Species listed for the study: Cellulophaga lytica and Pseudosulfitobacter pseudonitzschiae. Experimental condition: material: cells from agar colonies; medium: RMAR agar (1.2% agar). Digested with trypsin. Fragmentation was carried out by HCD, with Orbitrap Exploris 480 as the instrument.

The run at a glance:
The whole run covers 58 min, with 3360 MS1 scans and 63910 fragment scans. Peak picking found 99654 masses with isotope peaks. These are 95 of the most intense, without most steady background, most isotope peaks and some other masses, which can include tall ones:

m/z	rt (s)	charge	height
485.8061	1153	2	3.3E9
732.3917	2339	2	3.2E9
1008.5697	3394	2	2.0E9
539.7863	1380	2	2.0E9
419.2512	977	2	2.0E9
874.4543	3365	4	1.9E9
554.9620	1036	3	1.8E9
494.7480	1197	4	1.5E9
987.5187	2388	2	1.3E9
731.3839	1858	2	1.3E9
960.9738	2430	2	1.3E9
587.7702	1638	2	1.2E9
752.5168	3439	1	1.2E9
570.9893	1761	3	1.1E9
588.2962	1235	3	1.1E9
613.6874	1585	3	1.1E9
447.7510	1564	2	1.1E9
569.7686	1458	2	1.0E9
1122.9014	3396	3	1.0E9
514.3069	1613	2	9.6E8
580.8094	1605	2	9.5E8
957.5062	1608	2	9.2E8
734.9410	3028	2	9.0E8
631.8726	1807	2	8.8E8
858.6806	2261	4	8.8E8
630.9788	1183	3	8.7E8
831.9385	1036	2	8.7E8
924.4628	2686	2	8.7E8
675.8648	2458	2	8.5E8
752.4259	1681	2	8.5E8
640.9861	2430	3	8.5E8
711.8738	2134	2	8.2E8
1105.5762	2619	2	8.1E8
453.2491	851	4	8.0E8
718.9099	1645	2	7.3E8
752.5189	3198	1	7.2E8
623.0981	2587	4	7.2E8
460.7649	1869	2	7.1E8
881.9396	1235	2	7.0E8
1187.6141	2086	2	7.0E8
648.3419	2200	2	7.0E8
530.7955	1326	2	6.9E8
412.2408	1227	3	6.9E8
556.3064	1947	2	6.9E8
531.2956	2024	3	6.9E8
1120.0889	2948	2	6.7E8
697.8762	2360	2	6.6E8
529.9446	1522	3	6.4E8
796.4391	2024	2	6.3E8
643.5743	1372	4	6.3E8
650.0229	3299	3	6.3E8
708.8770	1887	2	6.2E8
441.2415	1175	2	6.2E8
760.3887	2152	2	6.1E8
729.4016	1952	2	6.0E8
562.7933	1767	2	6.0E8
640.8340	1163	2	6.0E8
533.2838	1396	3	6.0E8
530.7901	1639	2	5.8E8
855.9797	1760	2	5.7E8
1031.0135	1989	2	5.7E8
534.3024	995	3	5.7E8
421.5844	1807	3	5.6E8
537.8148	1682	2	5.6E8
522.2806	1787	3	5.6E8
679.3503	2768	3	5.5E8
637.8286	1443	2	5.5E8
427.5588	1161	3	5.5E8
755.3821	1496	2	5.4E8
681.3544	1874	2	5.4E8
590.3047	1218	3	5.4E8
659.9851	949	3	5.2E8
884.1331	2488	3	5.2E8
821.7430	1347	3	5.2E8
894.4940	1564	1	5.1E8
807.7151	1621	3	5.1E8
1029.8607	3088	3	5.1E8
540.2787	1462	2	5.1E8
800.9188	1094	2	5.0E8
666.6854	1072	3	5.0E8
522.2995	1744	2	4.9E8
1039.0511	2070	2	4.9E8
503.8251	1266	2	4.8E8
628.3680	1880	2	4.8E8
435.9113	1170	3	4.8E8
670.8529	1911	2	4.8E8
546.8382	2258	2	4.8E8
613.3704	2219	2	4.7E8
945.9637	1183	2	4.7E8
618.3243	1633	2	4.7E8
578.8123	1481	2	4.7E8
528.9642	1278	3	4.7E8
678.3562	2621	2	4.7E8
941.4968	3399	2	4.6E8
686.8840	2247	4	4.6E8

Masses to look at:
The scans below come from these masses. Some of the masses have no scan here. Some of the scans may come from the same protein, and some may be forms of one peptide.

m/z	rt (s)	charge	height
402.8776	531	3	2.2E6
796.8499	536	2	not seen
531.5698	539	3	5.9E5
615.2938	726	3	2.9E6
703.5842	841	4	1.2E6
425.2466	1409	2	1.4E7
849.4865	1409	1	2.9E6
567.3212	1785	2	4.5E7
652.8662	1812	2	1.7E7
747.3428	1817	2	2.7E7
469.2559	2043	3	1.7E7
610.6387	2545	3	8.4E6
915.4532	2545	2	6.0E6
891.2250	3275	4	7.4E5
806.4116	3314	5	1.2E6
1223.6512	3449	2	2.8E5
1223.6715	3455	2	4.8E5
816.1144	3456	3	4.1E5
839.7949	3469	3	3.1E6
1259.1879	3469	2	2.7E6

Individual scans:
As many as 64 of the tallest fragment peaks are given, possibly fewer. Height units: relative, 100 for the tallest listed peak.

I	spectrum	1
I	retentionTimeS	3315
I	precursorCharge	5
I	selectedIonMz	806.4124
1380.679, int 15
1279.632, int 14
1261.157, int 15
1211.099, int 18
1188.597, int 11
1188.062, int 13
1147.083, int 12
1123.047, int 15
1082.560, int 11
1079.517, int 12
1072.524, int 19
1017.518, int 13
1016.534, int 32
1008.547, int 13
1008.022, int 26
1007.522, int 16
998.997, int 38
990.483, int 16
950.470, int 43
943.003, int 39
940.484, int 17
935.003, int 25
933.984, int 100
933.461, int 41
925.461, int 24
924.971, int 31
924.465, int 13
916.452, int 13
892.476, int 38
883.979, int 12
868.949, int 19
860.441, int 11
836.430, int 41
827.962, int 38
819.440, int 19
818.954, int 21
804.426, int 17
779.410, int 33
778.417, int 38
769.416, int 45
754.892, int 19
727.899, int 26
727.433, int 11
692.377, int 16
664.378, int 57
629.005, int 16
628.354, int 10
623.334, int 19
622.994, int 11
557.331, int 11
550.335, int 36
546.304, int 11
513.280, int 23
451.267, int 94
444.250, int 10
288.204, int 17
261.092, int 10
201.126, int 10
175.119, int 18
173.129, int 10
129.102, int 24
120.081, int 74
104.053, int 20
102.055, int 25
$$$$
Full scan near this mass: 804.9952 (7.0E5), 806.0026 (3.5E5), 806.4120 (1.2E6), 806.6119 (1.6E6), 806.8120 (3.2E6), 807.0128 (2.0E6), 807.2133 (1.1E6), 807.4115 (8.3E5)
Top candidate: not identified

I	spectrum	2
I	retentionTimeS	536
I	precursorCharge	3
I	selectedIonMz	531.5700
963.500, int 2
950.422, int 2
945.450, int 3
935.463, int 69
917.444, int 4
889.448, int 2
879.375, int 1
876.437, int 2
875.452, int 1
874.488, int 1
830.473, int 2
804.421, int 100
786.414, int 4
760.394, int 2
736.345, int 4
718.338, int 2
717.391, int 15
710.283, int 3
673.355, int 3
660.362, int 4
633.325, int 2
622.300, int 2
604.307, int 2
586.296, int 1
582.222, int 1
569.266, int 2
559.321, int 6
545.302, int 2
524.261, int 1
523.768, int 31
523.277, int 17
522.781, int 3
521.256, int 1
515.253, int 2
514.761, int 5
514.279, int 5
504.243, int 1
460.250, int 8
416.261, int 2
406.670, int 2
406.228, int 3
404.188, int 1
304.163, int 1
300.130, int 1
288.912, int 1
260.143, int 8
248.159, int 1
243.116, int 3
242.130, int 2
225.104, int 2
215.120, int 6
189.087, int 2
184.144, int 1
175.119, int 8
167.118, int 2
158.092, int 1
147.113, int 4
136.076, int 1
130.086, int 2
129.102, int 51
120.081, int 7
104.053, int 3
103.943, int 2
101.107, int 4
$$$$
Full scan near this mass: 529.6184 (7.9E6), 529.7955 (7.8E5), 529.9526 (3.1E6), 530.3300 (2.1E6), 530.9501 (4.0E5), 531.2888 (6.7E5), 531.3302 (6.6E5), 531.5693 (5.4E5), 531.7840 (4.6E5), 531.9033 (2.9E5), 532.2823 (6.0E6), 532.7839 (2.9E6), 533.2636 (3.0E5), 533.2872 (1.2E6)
Top candidate: GSAHNDQFNTDGTTK (confidence 0.90)
Fragment ions: 101.11 K immonium | 120.08 F immonium | 129.10 y1-H2O | 130.09 y1-NH3 | 147.11 y1 | 248.16 y2 | 406.23 y4 | 521.26 y5 | 582.22 b6 | 622.30 y6 | 710.28 b7 | 718.34 y7-H2O | 736.35 y7
Probable co-eluting peptide: KMSGTVGVER, 2+, precursor 532.28. Ions: 175.12 y1 | 260.14 b2 | 304.16 y2 | 460.25 y4 | 559.32 y5 | 604.31 b6 | 660.36 y6 | 717.39 y7 | 804.42 y8 | 889.45 b9 | 935.46 y9

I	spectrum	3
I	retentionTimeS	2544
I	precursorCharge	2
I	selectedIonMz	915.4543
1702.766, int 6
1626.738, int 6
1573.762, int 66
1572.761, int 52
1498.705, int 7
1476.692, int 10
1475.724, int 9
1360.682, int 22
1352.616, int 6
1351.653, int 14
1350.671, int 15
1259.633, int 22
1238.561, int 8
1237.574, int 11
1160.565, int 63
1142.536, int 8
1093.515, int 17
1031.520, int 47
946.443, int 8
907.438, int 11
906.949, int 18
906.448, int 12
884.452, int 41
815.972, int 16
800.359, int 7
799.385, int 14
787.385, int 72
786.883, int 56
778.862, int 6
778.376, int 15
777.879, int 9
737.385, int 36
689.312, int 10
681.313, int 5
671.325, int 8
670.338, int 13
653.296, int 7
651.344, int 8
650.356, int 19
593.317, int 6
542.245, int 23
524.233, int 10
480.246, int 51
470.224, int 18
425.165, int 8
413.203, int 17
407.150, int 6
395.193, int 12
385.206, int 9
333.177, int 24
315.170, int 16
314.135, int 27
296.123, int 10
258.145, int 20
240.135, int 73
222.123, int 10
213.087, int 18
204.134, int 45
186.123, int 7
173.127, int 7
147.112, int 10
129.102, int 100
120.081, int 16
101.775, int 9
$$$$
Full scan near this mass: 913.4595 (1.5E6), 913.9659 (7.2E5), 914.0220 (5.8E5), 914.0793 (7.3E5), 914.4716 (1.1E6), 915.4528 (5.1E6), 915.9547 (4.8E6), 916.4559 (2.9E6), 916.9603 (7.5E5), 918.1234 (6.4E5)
Top candidate: KEPDTVEFFSGIFEGK (confidence 0.99)
Fragment ions: 120.08 F immonium | 129.10 y1-H2O | 147.11 y1 | 186.12 y2-H2O | 204.13 y2 | 213.09 internal PD | 240.14 b2-H2O | 258.15 b2 | 296.12 internal PDT-H2O | 314.14 internal PDT | 315.17 y3-H2O | 333.18 y3 | 413.20 internal PDTV | 470.22 b4 | 480.25 y4 | 542.25 internal PDTVE | 650.36 y6 | 670.34 b6 | 689.31 internal PDTVEF | 737.39 y7 | 777.88 y14-H2O(2+) | 778.38 y14-NH3(2+) | 786.88 y14(2+) | 787.39 y14(2+) M+1 | 799.39 b7 | 884.45 y8 | 906.45 prec-H2O(2+) | 906.95 prec-H2O(2+) M+1 | 1031.52 y9 | 1093.52 b9 | 1160.57 y10 | 1237.57 b11 | 1259.63 y11 | 1360.68 y12 | 1572.76 y14 | 1573.76 y14 M+1

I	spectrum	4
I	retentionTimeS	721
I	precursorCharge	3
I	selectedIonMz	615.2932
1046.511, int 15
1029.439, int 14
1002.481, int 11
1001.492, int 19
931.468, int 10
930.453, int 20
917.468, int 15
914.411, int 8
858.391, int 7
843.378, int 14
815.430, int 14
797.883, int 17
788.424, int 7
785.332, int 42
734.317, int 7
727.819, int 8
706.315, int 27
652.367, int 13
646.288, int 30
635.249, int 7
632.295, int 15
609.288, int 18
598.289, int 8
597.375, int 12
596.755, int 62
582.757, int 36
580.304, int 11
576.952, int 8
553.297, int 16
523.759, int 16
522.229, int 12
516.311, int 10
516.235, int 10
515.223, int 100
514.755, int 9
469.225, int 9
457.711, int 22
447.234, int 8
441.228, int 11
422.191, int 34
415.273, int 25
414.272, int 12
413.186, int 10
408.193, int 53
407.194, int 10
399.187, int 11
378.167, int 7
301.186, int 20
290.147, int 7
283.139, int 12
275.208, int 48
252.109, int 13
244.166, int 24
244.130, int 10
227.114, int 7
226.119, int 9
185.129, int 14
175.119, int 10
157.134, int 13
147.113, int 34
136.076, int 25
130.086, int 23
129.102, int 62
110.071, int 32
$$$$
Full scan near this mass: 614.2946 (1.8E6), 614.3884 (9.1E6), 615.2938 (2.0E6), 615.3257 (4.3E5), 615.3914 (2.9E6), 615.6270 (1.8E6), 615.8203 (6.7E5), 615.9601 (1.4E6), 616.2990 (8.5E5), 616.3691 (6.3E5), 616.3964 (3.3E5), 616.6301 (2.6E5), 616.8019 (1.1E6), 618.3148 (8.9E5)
Top candidate: DSYRPSHADYVYDKK (confidence 0.99)
Fragment ions: 110.07 H immonium | 129.10 y1-H2O | 130.09 y1-NH3 | 136.08 Y immonium | 147.11 y1 | 244.13 internal DK | 275.21 y2 | 378.17 internal DYV | 407.19 internal YDK | 413.19 b7-H2O(2+) | 422.19 b7(2+) | 457.71 b8(2+) | 515.22 b9(2+) | 522.23 b4 | 553.30 y4 | 576.95 y14(3+) | 596.76 b10(2+) | 609.29 prec-H2O(3+) | 646.29 b11(2+) | 652.37 y5 | 706.32 b6 | 727.82 b12(2+) | 785.33 b13(2+) | 815.43 y6 | 843.38 b7 | 914.41 b8 | 930.45 y7 | 1001.49 y8 | 1029.44 b9

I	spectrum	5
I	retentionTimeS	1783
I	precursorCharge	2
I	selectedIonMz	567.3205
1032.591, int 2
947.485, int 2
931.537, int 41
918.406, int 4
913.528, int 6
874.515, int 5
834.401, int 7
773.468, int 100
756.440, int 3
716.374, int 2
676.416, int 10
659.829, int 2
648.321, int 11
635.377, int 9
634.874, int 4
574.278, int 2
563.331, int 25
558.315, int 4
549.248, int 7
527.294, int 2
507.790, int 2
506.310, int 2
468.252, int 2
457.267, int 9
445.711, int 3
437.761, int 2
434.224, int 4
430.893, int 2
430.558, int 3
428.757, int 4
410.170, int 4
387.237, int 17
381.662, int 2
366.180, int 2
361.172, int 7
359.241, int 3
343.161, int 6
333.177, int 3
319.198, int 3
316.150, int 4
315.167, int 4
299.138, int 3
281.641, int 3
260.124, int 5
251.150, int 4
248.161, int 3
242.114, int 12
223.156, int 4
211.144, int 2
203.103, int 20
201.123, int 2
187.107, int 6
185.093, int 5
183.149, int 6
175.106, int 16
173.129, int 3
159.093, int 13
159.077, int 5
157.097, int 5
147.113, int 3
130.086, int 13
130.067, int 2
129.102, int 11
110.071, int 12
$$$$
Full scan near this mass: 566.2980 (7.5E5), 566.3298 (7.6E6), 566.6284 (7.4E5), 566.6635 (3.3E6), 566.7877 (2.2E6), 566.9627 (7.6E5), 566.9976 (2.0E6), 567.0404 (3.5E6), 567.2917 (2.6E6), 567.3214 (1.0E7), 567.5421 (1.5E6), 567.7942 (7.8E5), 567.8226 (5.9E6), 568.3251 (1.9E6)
Top candidate: TTGTPIGFAIR (confidence 0.99)
Fragment ions: 159.08 internal TG | 175.11 a2 | 183.15 internal PI-CO | 185.09 b2-H2O | 203.10 b2 | 211.14 internal PI | 242.11 b3-H2O | 260.12 b3 | 333.18 a4 | 343.16 b4-H2O | 359.24 y3 | 361.17 b4 | 387.24 y7(2+) | 428.76 y8-H2O(2+) | 437.76 y8(2+) | 457.27 y9-H2O(2+) | 506.31 y4 | 507.79 y10-H2O(2+) | 558.32 prec-H2O(2+) | 563.33 y5 | 676.42 y6 | 756.44 y7-NH3 | 773.47 y7 | 874.52 y8 | 913.53 y9-H2O | 931.54 y9 | 1032.59 y10

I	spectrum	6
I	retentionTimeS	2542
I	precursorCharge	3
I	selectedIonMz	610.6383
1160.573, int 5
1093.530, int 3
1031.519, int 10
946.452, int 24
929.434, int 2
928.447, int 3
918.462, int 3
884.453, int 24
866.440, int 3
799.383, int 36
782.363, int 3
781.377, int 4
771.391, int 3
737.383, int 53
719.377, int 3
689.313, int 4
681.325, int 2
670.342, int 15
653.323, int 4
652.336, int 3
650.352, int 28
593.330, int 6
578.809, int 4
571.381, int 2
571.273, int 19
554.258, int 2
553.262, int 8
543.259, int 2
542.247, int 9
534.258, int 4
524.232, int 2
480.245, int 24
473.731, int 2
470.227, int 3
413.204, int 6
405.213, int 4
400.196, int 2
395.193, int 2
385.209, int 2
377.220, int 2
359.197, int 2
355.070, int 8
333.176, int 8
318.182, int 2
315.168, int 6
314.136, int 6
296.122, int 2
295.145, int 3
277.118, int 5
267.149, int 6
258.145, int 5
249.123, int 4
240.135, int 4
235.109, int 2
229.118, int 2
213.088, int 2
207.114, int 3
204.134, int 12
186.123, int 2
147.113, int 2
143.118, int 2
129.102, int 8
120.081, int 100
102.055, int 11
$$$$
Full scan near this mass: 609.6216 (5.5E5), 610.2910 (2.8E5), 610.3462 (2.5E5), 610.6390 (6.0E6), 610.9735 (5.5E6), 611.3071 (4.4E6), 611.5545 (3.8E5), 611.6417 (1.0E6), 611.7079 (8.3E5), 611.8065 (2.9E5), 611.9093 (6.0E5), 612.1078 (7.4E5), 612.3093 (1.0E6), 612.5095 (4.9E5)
Same neutral mass as scan 3, in a different charge state and at about the same time. Recurring here: scan 3's y2, y3, y4, y6, y7, y8, y9 and y10.
Top candidate: KEPDTVEFFSGIFEGK (confidence 0.99)
Fragment ions: 102.06 E immonium | 120.08 F immonium | 129.10 y1-H2O | 147.11 y1 | 186.12 y2-H2O | 204.13 y2 | 207.11 internal FS-CO | 213.09 internal PD | 229.12 internal VE | 235.11 internal FS | 240.14 b2-H2O | 249.12 internal EF-CO | 258.15 b2 | 267.15 internal FF-CO | 277.12 internal EF | 295.15 internal FF | 296.12 internal PDT-H2O | 314.14 internal PDT | 315.17 y3-H2O | 318.18 internal GIF | 333.18 y3 | 400.20 b7(2+) | 405.21 internal FSGI | 413.20 internal PDTV | 470.23 b4 | 473.73 b8(2+) | 480.25 y4 | 542.25 internal PDTVE | 553.26 b5-H2O | 571.27 b5 | 593.33 y5 | 650.35 y6 | 652.34 b6-H2O | 670.34 b6 | 689.31 internal PDTVEF | 719.38 y7-H2O | 737.38 y7 | 771.39 a7 | 781.38 b7-H2O | 782.36 b7-NH3 | 799.38 b7 | 866.44 y8-H2O | 884.45 y8 | 918.46 a8 | 928.45 b8-H2O | 929.43 b8-NH3 | 946.45 b8 | 1031.52 y9 | 1093.53 b9 | 1160.57 y10

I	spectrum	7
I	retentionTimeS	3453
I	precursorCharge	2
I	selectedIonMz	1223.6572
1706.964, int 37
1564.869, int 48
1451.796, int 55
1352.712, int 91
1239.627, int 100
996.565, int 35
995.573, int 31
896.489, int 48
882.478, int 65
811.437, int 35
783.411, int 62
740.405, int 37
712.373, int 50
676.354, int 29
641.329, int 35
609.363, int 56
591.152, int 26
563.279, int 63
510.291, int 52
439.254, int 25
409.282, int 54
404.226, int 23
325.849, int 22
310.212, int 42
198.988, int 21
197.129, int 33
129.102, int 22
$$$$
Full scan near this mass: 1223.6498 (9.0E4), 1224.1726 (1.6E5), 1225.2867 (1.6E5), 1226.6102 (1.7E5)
Top candidate: VPIVEAMAALVLADYTLINNSTK (confidence 0.90)
Fragment ions: 129.10 y1-H2O | 197.13 b2 | 310.21 b3 | 409.28 b4 | 439.25 internal PIVE | 510.29 internal PIVEA | 563.28 y5 | 609.36 b6 | 740.41 b7 | 811.44 b8 | 882.48 b9 | 995.57 b10 | 1239.63 y11 | 1352.71 y12 | 1451.80 y13 | 1564.87 y14

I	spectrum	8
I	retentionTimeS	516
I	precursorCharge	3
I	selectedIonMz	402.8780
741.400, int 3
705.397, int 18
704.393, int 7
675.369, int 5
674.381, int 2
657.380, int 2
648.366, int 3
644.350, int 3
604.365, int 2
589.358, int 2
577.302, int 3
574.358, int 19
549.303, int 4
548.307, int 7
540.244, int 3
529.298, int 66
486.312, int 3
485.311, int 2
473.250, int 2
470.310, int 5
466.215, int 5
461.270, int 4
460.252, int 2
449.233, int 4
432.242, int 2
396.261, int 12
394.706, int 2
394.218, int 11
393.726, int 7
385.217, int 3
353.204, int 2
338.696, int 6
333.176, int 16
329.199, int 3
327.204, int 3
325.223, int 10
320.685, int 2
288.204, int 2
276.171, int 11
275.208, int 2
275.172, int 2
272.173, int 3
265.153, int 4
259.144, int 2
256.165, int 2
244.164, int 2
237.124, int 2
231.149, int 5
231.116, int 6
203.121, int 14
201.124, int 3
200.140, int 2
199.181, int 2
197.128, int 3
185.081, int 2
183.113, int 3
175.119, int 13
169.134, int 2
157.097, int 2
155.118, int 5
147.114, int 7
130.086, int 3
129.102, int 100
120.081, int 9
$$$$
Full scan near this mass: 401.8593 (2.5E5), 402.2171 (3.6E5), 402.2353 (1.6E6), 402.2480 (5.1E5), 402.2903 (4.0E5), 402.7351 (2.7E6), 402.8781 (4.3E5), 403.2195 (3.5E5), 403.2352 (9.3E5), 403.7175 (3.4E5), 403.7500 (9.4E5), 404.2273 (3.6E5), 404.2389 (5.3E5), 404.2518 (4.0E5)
Top candidate: GRHDPC[+71.0371]VVPR (confidence 0.90)
Fragment ions: 175.12 y1 | 272.17 y2 | 333.18 b3-H2O | 466.22 b4 | 470.31 y4 | 644.35 y5 | 741.40 y6

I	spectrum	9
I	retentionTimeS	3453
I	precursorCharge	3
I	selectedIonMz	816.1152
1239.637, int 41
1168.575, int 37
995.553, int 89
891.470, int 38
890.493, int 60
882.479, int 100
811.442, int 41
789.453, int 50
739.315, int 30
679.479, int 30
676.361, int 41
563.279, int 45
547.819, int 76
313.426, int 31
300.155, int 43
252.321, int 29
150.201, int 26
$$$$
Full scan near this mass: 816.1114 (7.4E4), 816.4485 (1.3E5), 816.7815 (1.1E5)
Same neutral mass as scan 7, at another charge and at about the same time. Recurring here: scan 7's b8, b9, b10, y5 and y11.
Top candidate: VPIVEAMAALVLADYTLINNSTK (confidence 0.90)
Fragment ions: 300.16 internal VEA | 563.28 y5 | 676.36 y6 | 789.45 y7 | 811.44 b8 | 882.48 b9 | 890.49 y8 | 995.55 b10 | 1168.58 y10 | 1239.64 y11

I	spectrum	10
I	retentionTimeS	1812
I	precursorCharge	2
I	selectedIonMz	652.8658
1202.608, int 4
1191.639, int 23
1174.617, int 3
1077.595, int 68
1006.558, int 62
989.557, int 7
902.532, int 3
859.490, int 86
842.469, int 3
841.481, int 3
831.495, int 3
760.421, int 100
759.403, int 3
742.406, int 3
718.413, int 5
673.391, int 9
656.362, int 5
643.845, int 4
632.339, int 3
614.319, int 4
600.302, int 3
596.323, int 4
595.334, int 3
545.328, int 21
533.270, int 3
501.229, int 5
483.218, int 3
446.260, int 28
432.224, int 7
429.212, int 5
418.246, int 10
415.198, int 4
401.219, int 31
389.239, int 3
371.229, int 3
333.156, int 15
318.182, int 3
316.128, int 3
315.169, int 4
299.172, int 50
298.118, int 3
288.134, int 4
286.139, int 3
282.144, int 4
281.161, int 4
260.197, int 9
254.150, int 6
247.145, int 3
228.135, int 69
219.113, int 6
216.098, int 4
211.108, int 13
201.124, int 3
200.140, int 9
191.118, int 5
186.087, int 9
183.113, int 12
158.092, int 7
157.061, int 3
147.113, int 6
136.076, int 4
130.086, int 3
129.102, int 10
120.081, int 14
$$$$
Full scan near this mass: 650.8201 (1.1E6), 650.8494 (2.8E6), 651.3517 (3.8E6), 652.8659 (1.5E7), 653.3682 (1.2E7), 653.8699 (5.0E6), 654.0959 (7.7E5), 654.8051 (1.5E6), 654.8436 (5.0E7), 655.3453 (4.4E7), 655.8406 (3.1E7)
Top candidate: INAFVSQVGELK (confidence 0.99)
Fragment ions: 120.08 F immonium | 129.10 y1-H2O | 130.09 y1-NH3 | 147.11 y1 | 158.09 internal NA-CO | 186.09 internal NA | 191.12 internal AF-CO | 200.14 a2 | 211.11 b2-NH3 | 216.10 internal SQ | 219.11 internal AF | 228.14 b2 | 247.15 internal FV | 260.20 y2 | 281.16 b3-H2O | 282.14 b3-NH3 | 286.14 internal VGE | 299.17 b3 | 315.17 internal VSQ | 318.18 internal AFV | 333.16 internal NAF | 371.23 y3-H2O | 389.24 y3 | 429.21 b4-NH3 | 432.22 internal NAFV | 446.26 y4 | 545.33 y5 | 596.32 y11(2+) | 632.34 b6 | 656.36 y6-NH3 | 673.39 y6 | 742.41 y7-H2O | 760.42 y7 | 841.48 y8-H2O | 842.47 y8-NH3 | 859.49 y8 | 1006.56 y9 | 1077.60 y10 | 1174.62 y11-NH3 | 1191.64 y11

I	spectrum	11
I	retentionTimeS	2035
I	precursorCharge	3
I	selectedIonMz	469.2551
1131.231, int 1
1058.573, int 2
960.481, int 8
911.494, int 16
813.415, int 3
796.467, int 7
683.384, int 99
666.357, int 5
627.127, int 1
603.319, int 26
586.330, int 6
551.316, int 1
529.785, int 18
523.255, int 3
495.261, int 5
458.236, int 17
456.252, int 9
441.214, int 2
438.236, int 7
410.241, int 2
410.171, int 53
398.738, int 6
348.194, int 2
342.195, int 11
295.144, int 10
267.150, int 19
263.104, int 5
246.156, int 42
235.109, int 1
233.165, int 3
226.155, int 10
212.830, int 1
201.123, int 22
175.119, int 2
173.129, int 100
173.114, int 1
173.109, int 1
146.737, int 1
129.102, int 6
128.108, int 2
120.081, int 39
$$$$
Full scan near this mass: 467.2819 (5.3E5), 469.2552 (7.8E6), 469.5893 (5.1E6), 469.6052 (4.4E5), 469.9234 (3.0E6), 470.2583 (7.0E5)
Top candidate: none found

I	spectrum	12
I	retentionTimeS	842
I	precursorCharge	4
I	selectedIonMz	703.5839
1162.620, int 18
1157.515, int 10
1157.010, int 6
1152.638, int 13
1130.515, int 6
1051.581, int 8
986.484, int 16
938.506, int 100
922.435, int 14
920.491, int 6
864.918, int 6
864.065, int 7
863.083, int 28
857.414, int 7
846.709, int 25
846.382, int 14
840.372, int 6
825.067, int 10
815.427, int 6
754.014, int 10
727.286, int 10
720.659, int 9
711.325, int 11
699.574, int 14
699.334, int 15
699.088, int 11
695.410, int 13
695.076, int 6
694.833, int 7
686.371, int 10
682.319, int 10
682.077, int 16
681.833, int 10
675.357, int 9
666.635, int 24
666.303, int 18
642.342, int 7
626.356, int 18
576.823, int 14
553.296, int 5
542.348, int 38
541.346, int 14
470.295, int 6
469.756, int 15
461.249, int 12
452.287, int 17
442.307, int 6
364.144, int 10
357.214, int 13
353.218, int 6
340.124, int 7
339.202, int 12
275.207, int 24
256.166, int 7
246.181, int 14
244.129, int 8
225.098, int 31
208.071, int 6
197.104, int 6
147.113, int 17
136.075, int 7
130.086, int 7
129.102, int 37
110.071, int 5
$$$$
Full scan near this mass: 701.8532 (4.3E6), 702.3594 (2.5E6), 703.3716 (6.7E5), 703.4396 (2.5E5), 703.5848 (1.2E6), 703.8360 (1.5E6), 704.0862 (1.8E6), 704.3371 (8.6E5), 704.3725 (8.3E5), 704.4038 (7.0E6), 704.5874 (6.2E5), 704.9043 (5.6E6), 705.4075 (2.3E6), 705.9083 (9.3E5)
Relative to scan 4, the neutral mass is about 967.45 Da heavier. Recurring here: scan 4's y1, y2, y4 and y6.
Top candidate: SHDYSHIKDSYRPSHADYVYDKK (confidence 0.99)
Fragment ions: 110.07 H immonium | 129.10 y1-H2O | 130.09 y1-NH3 | 136.08 Y immonium | 147.11 y1 | 197.10 a2 | 225.10 b2 | 275.21 y2 | 340.12 b3 | 364.14 b6(2+) | 553.30 y4 | 666.30 b17(3+) | 666.64 b17(3+) M+1 | 699.09 prec-H2O(4+) | 699.33 prec-NH3(4+) | 720.66 b18(3+) | 727.29 b6 | 815.43 y6 | 840.37 b7 | 846.38 b21(3+) | 846.71 b21(3+) M+1 | 863.08 y21(3+) | 864.92 y14(2+) | 922.44 y15(2+) | 986.48 y16(2+)
Probable co-eluting peptide: GVVTLPHGTGKDVK, 2+, precursor 704.40. Ions: 246.18 y2 | 256.17 b3 | 357.21 b4 | 470.30 b5 | 938.51 y9 | 1152.64 y11 | 1162.62 b12

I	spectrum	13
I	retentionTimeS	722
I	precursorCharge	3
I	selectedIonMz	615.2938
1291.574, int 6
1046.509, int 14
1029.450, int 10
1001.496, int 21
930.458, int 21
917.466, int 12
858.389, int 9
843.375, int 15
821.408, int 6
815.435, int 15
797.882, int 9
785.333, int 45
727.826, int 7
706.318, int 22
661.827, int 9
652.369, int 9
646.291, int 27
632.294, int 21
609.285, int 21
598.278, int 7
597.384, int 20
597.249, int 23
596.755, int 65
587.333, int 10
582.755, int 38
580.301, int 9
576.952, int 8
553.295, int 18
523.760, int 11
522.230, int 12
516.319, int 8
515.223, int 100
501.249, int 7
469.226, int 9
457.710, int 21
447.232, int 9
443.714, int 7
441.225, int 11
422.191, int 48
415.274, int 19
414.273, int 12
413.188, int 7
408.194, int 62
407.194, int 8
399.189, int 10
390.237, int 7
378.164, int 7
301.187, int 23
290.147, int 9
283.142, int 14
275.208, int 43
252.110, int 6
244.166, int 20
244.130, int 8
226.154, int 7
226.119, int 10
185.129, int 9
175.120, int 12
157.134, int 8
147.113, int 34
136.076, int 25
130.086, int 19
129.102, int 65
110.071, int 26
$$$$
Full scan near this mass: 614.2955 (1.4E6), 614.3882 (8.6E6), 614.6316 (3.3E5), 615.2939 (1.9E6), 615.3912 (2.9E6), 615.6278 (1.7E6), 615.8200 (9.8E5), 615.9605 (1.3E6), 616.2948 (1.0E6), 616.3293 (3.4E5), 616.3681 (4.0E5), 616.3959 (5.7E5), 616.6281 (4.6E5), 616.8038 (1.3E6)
The same precursor as scan 4 and at about the same time. Recurring here: scan 4's y1, y2, y4, y5, y6, y7, y8 and y14(3+).
Top candidate: DSYRPSHADYVYDKK (confidence 0.99)
Fragment ions: 110.07 H immonium | 129.10 y1-H2O | 130.09 y1-NH3 | 136.08 Y immonium | 147.11 y1 | 244.13 internal DK | 275.21 y2 | 378.16 internal DYV | 390.24 y3 | 407.19 internal YDK | 413.19 b7-H2O(2+) | 422.19 b7(2+) | 457.71 b8(2+) | 501.25 y8(2+) | 515.22 b9(2+) | 522.23 b4 | 553.30 y4 | 576.95 y14(3+) | 596.76 b10(2+) | 609.29 prec-H2O(3+) | 646.29 b11(2+) | 652.37 y5 | 661.83 y11(2+) | 706.32 b6 | 727.83 b12(2+) | 785.33 b13(2+) | 815.44 y6 | 821.41 y13(2+) | 843.38 b7 | 930.46 y7 | 1001.50 y8 | 1029.45 b9 | 1291.57 b11

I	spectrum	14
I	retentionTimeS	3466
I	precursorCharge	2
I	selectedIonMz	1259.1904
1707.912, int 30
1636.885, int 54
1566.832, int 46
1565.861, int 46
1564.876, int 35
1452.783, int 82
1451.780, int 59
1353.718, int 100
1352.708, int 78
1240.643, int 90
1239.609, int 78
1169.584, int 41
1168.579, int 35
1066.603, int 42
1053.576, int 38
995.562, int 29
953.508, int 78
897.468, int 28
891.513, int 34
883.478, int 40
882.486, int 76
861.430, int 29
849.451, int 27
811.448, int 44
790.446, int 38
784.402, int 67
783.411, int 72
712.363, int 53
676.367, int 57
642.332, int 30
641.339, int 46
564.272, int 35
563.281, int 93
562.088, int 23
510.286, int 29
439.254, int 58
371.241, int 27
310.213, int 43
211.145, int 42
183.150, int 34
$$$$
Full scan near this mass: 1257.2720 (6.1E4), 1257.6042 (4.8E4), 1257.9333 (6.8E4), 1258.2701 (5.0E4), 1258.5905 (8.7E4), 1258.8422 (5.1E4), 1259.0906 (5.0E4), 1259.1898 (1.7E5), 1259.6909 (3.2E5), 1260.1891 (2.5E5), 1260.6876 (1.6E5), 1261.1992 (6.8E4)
Compared with scan 9, this peptide measures about 71.04 Da heavier. The peaks in common include that scan's y5, y6 and y10. Moved by the same mass: scan 9's b8 to 882.49 (b9 here), b9 to 953.51 (b10 here), b10 to 1066.60 (b11 here).
Top candidate: AVPIVEAMAALVLADYTLINNSTK (confidence 0.90)
Fragment ions: 310.21 internal VPI | 563.28 y5 | 641.34 internal PIVEAM | 676.37 y6 | 811.45 b8 | 882.49 b9 | 953.51 b10 | 1053.58 y9 | 1066.60 b11 | 1168.58 y10 | 1169.58 y10 M+1 | 1239.61 y11 | 1352.71 y12 | 1353.72 y12 M+1 | 1451.78 y13 | 1452.78 y13 M+1 | 1564.88 y14

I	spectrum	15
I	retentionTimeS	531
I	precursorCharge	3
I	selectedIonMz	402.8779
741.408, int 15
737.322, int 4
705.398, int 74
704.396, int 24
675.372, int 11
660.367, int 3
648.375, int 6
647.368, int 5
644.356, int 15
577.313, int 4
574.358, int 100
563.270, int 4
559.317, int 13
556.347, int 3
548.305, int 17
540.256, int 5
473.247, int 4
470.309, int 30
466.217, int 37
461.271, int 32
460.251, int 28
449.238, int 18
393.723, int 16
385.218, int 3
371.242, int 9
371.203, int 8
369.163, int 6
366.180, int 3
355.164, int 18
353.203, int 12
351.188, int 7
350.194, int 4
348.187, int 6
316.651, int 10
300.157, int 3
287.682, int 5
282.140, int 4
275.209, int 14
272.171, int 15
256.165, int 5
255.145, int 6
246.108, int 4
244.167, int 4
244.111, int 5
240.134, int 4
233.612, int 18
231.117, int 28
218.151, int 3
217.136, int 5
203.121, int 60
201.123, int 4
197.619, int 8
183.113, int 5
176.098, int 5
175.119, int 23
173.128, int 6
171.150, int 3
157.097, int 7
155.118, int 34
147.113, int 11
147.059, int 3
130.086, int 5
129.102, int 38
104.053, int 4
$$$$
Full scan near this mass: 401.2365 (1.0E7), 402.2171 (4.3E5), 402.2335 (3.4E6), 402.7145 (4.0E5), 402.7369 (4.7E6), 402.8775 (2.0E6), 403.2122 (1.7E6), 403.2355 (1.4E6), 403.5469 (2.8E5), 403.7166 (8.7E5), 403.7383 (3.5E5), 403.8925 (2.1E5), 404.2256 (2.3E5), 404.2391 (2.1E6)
Same precursor as scan 8 and at about the same time. Recurring here: scan 8's b4, y1, y2, y4, y5 and y6.
Top candidate: GRHDPC[+71.0371]VVPR (confidence 0.90)
Fragment ions: 175.12 y1 | 176.10 b3(2+) | 233.61 b4(2+) | 255.15 y2-NH3 | 272.17 y2 | 282.14 b5(2+) | 351.19 b3 | 369.16 b6(2+) | 371.24 y3 | 466.22 b4 | 470.31 y4 | 563.27 b5 | 644.36 y5 | 737.32 b6 | 741.41 y6

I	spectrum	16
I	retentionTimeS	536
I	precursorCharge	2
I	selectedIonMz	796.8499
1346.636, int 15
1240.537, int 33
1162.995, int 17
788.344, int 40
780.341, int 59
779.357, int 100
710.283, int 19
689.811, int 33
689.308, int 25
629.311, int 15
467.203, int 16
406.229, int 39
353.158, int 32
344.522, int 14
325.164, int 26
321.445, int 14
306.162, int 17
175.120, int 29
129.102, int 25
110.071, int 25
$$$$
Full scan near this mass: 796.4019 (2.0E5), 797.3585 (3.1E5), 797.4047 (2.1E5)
Top candidate: GSAHNDQFNTDGTTK (confidence 0.90)
Fragment ions: 110.07 H immonium | 129.10 y1-H2O | 325.16 a4 | 353.16 b4 | 406.23 y4 | 467.20 b5 | 689.31 y12(2+) | 689.81 y12(2+) M+1 | 710.28 b7 | 788.34 prec-NH3(2+) | 1240.54 y11

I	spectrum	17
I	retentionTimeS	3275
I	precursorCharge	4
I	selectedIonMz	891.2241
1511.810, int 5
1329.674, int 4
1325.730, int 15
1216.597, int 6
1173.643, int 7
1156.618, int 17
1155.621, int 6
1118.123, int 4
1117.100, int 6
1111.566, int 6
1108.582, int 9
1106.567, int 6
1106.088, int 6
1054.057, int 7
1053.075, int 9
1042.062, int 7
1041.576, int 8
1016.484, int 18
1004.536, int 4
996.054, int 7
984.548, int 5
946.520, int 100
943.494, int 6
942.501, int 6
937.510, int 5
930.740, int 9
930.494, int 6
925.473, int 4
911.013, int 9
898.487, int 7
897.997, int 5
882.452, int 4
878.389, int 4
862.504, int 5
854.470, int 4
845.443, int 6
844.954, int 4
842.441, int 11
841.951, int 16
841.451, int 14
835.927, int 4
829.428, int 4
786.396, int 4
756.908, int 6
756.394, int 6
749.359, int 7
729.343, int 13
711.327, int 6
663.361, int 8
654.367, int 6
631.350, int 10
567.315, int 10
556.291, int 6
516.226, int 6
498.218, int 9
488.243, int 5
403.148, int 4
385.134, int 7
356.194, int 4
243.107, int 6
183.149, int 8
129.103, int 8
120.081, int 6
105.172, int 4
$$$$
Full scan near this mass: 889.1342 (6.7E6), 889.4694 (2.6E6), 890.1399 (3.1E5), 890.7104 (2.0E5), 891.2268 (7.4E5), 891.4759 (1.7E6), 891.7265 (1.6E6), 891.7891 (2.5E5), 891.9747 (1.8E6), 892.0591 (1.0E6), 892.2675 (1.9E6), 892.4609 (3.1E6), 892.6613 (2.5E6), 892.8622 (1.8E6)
Top candidate: EGDTIGGVITC[+71.0371]VIQNVPIGLGEPAFDKLHAELGK (confidence 0.90)
Fragment ions: 120.08 F immonium | 129.10 y1-H2O | 243.11 internal QN | 356.19 internal IQN | 385.13 b4-H2O | 403.15 b4 | 498.22 b5-H2O | 516.23 b5 | 567.32 internal PIGLGE | 631.35 y18(3+) | 654.37 y6 | 663.36 y12(2+) | 711.33 b8-H2O | 729.34 b8 | 756.39 y14(2+) | 841.45 y16(2+) | 841.95 y16(2+) M+1 | 842.44 b9 | 898.00 y17(2+) | 925.47 b10-H2O | 937.51 y18-H2O(2+) | 946.52 y18(2+) | 996.05 y19(2+) | 1053.08 y20(2+) | 1108.58 y21-NH3(2+) | 1117.10 y21(2+) | 1173.64 y22(2+) | 1216.60 b12 | 1325.73 y12 | 1329.67 b13 | 1511.81 y14

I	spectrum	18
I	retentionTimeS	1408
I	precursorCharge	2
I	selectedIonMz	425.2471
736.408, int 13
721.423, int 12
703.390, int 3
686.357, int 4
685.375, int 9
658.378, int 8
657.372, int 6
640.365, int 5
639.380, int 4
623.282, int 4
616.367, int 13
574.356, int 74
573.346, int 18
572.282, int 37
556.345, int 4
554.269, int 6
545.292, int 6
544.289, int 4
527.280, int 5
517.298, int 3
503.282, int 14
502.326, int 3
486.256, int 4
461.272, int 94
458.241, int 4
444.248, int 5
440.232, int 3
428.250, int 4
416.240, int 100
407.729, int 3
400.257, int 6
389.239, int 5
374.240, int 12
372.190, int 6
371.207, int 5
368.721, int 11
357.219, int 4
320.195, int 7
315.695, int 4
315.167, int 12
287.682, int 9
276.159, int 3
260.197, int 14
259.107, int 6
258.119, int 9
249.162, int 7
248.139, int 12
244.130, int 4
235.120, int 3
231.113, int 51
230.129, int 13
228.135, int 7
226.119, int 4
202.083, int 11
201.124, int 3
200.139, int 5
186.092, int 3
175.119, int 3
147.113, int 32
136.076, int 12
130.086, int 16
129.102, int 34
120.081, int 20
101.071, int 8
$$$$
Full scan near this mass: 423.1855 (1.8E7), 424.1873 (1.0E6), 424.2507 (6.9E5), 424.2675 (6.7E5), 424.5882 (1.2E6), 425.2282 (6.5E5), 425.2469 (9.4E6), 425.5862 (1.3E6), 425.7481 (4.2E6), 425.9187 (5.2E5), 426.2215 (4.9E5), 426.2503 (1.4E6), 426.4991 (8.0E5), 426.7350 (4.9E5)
Top candidate: QFLSNIK (confidence 0.99)
Fragment ions: 101.07 a1 | 120.08 F immonium | 129.10 y1-H2O | 130.09 y1-NH3 | 147.11 y1 | 200.14 internal NI-CO | 201.12 internal LS | 202.08 internal SN | 228.14 internal NI | 248.14 a2 | 259.11 b2-NH3 | 260.20 y2 | 287.68 y5(2+) | 315.17 internal LSN | 371.21 b3-H2O | 372.19 b3-NH3 | 374.24 y3 | 416.24 prec-H2O(2+) | 428.25 internal LSNI | 444.25 y4-NH3 | 458.24 b4-H2O | 461.27 y4 | 556.35 y5-H2O | 572.28 b5-H2O | 574.36 y5 | 686.36 b6-NH3 | 721.42 y6

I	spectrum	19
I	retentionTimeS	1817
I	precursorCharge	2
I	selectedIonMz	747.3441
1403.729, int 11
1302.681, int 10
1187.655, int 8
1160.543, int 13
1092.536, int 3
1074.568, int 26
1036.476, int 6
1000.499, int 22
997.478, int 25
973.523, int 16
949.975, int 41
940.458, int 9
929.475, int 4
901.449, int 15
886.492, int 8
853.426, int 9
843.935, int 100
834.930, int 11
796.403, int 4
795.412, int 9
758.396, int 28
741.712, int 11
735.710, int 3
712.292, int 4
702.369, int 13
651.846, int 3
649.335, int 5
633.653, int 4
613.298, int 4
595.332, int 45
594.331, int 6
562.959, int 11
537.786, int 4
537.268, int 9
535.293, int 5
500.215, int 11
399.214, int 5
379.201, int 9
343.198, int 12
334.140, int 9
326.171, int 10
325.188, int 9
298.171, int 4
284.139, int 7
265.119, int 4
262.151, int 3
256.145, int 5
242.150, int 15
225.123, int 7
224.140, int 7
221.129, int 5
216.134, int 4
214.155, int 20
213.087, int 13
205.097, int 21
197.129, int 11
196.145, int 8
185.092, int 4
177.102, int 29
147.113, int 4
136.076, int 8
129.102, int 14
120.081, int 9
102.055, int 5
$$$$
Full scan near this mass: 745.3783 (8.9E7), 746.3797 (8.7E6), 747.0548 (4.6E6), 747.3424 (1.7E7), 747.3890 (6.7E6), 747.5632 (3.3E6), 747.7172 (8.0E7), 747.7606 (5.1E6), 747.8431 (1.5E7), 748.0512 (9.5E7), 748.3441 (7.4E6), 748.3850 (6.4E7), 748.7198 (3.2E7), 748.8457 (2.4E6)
Top candidate: GFEYGSGFNGVTMK (confidence 0.99)
Fragment ions: 102.06 E immonium | 120.08 F immonium | 129.10 y1-H2O | 136.08 Y immonium | 147.11 y1 | 177.10 a2 | 205.10 b2 | 334.14 b3 | 379.20 y3 | 535.29 y5 | 649.34 y6 | 796.40 y7 | 853.43 y8 | 940.46 y9 | 997.48 y10 | 1160.54 y11
Probable co-eluting peptide: QLTPDPWTDITSKYPVHSR, 3+, precursor 747.72. Ions: 242.15 b2 | 262.15 y2 | 343.20 b3 | 595.33 y5 | 758.40 y6 | 886.49 y7 | 973.52 y8 | 1074.57 y9 | 1187.66 y10 | 1302.68 y11 | 1403.73 y12

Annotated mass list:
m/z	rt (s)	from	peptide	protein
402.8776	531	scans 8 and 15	GRHDPC[+71.0371]VVPR	aroC
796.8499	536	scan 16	GSAHNDQFNTDGTTK	aroC
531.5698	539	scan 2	GSAHNDQFNTDGTTK	aroC
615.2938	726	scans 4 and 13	DSYRPSHADYVYDKK	aroC
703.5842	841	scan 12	SHDYSHIKDSYRPSHADYVYDKK	aroC
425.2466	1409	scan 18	QFLSNIK	aroC
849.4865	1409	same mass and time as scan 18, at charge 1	QFLSNIK	aroC
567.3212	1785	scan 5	TTGTPIGFAIR	aroC
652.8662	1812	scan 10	INAFVSQVGELK	aroC
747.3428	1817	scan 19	GFEYGSGFNGVTMK	aroC
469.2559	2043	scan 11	unknown	-
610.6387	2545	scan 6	KEPDTVEFFSGIFEGK	aroC
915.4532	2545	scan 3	KEPDTVEFFSGIFEGK	aroC
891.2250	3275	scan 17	EGDTIGGVITC[+71.0371]VIQNVPIGLGEPAFDKLHAELGK	aroC
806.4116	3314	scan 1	unknown	-
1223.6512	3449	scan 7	VPIVEAMAALVLADYTLINNSTK	aroC
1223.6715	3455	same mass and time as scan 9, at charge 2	VPIVEAMAALVLADYTLINNSTK	aroC
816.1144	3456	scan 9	VPIVEAMAALVLADYTLINNSTK	aroC
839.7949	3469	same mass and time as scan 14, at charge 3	AVPIVEAMAALVLADYTLINNSTK	aroC
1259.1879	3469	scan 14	AVPIVEAMAALVLADYTLINNSTK	aroC

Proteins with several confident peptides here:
- Scans 2, 3, 4, 5, 6, 7, 8, 9, 10, 12, 13, 14, 15, 16, 17, 18 and 19: 12 peptides of Chorismate synthase (aroC, F0RBJ0). These scans cover residues 60-86, 92-114, 143-161, 200-233, 243-271 and 320-353 of its 353 residues.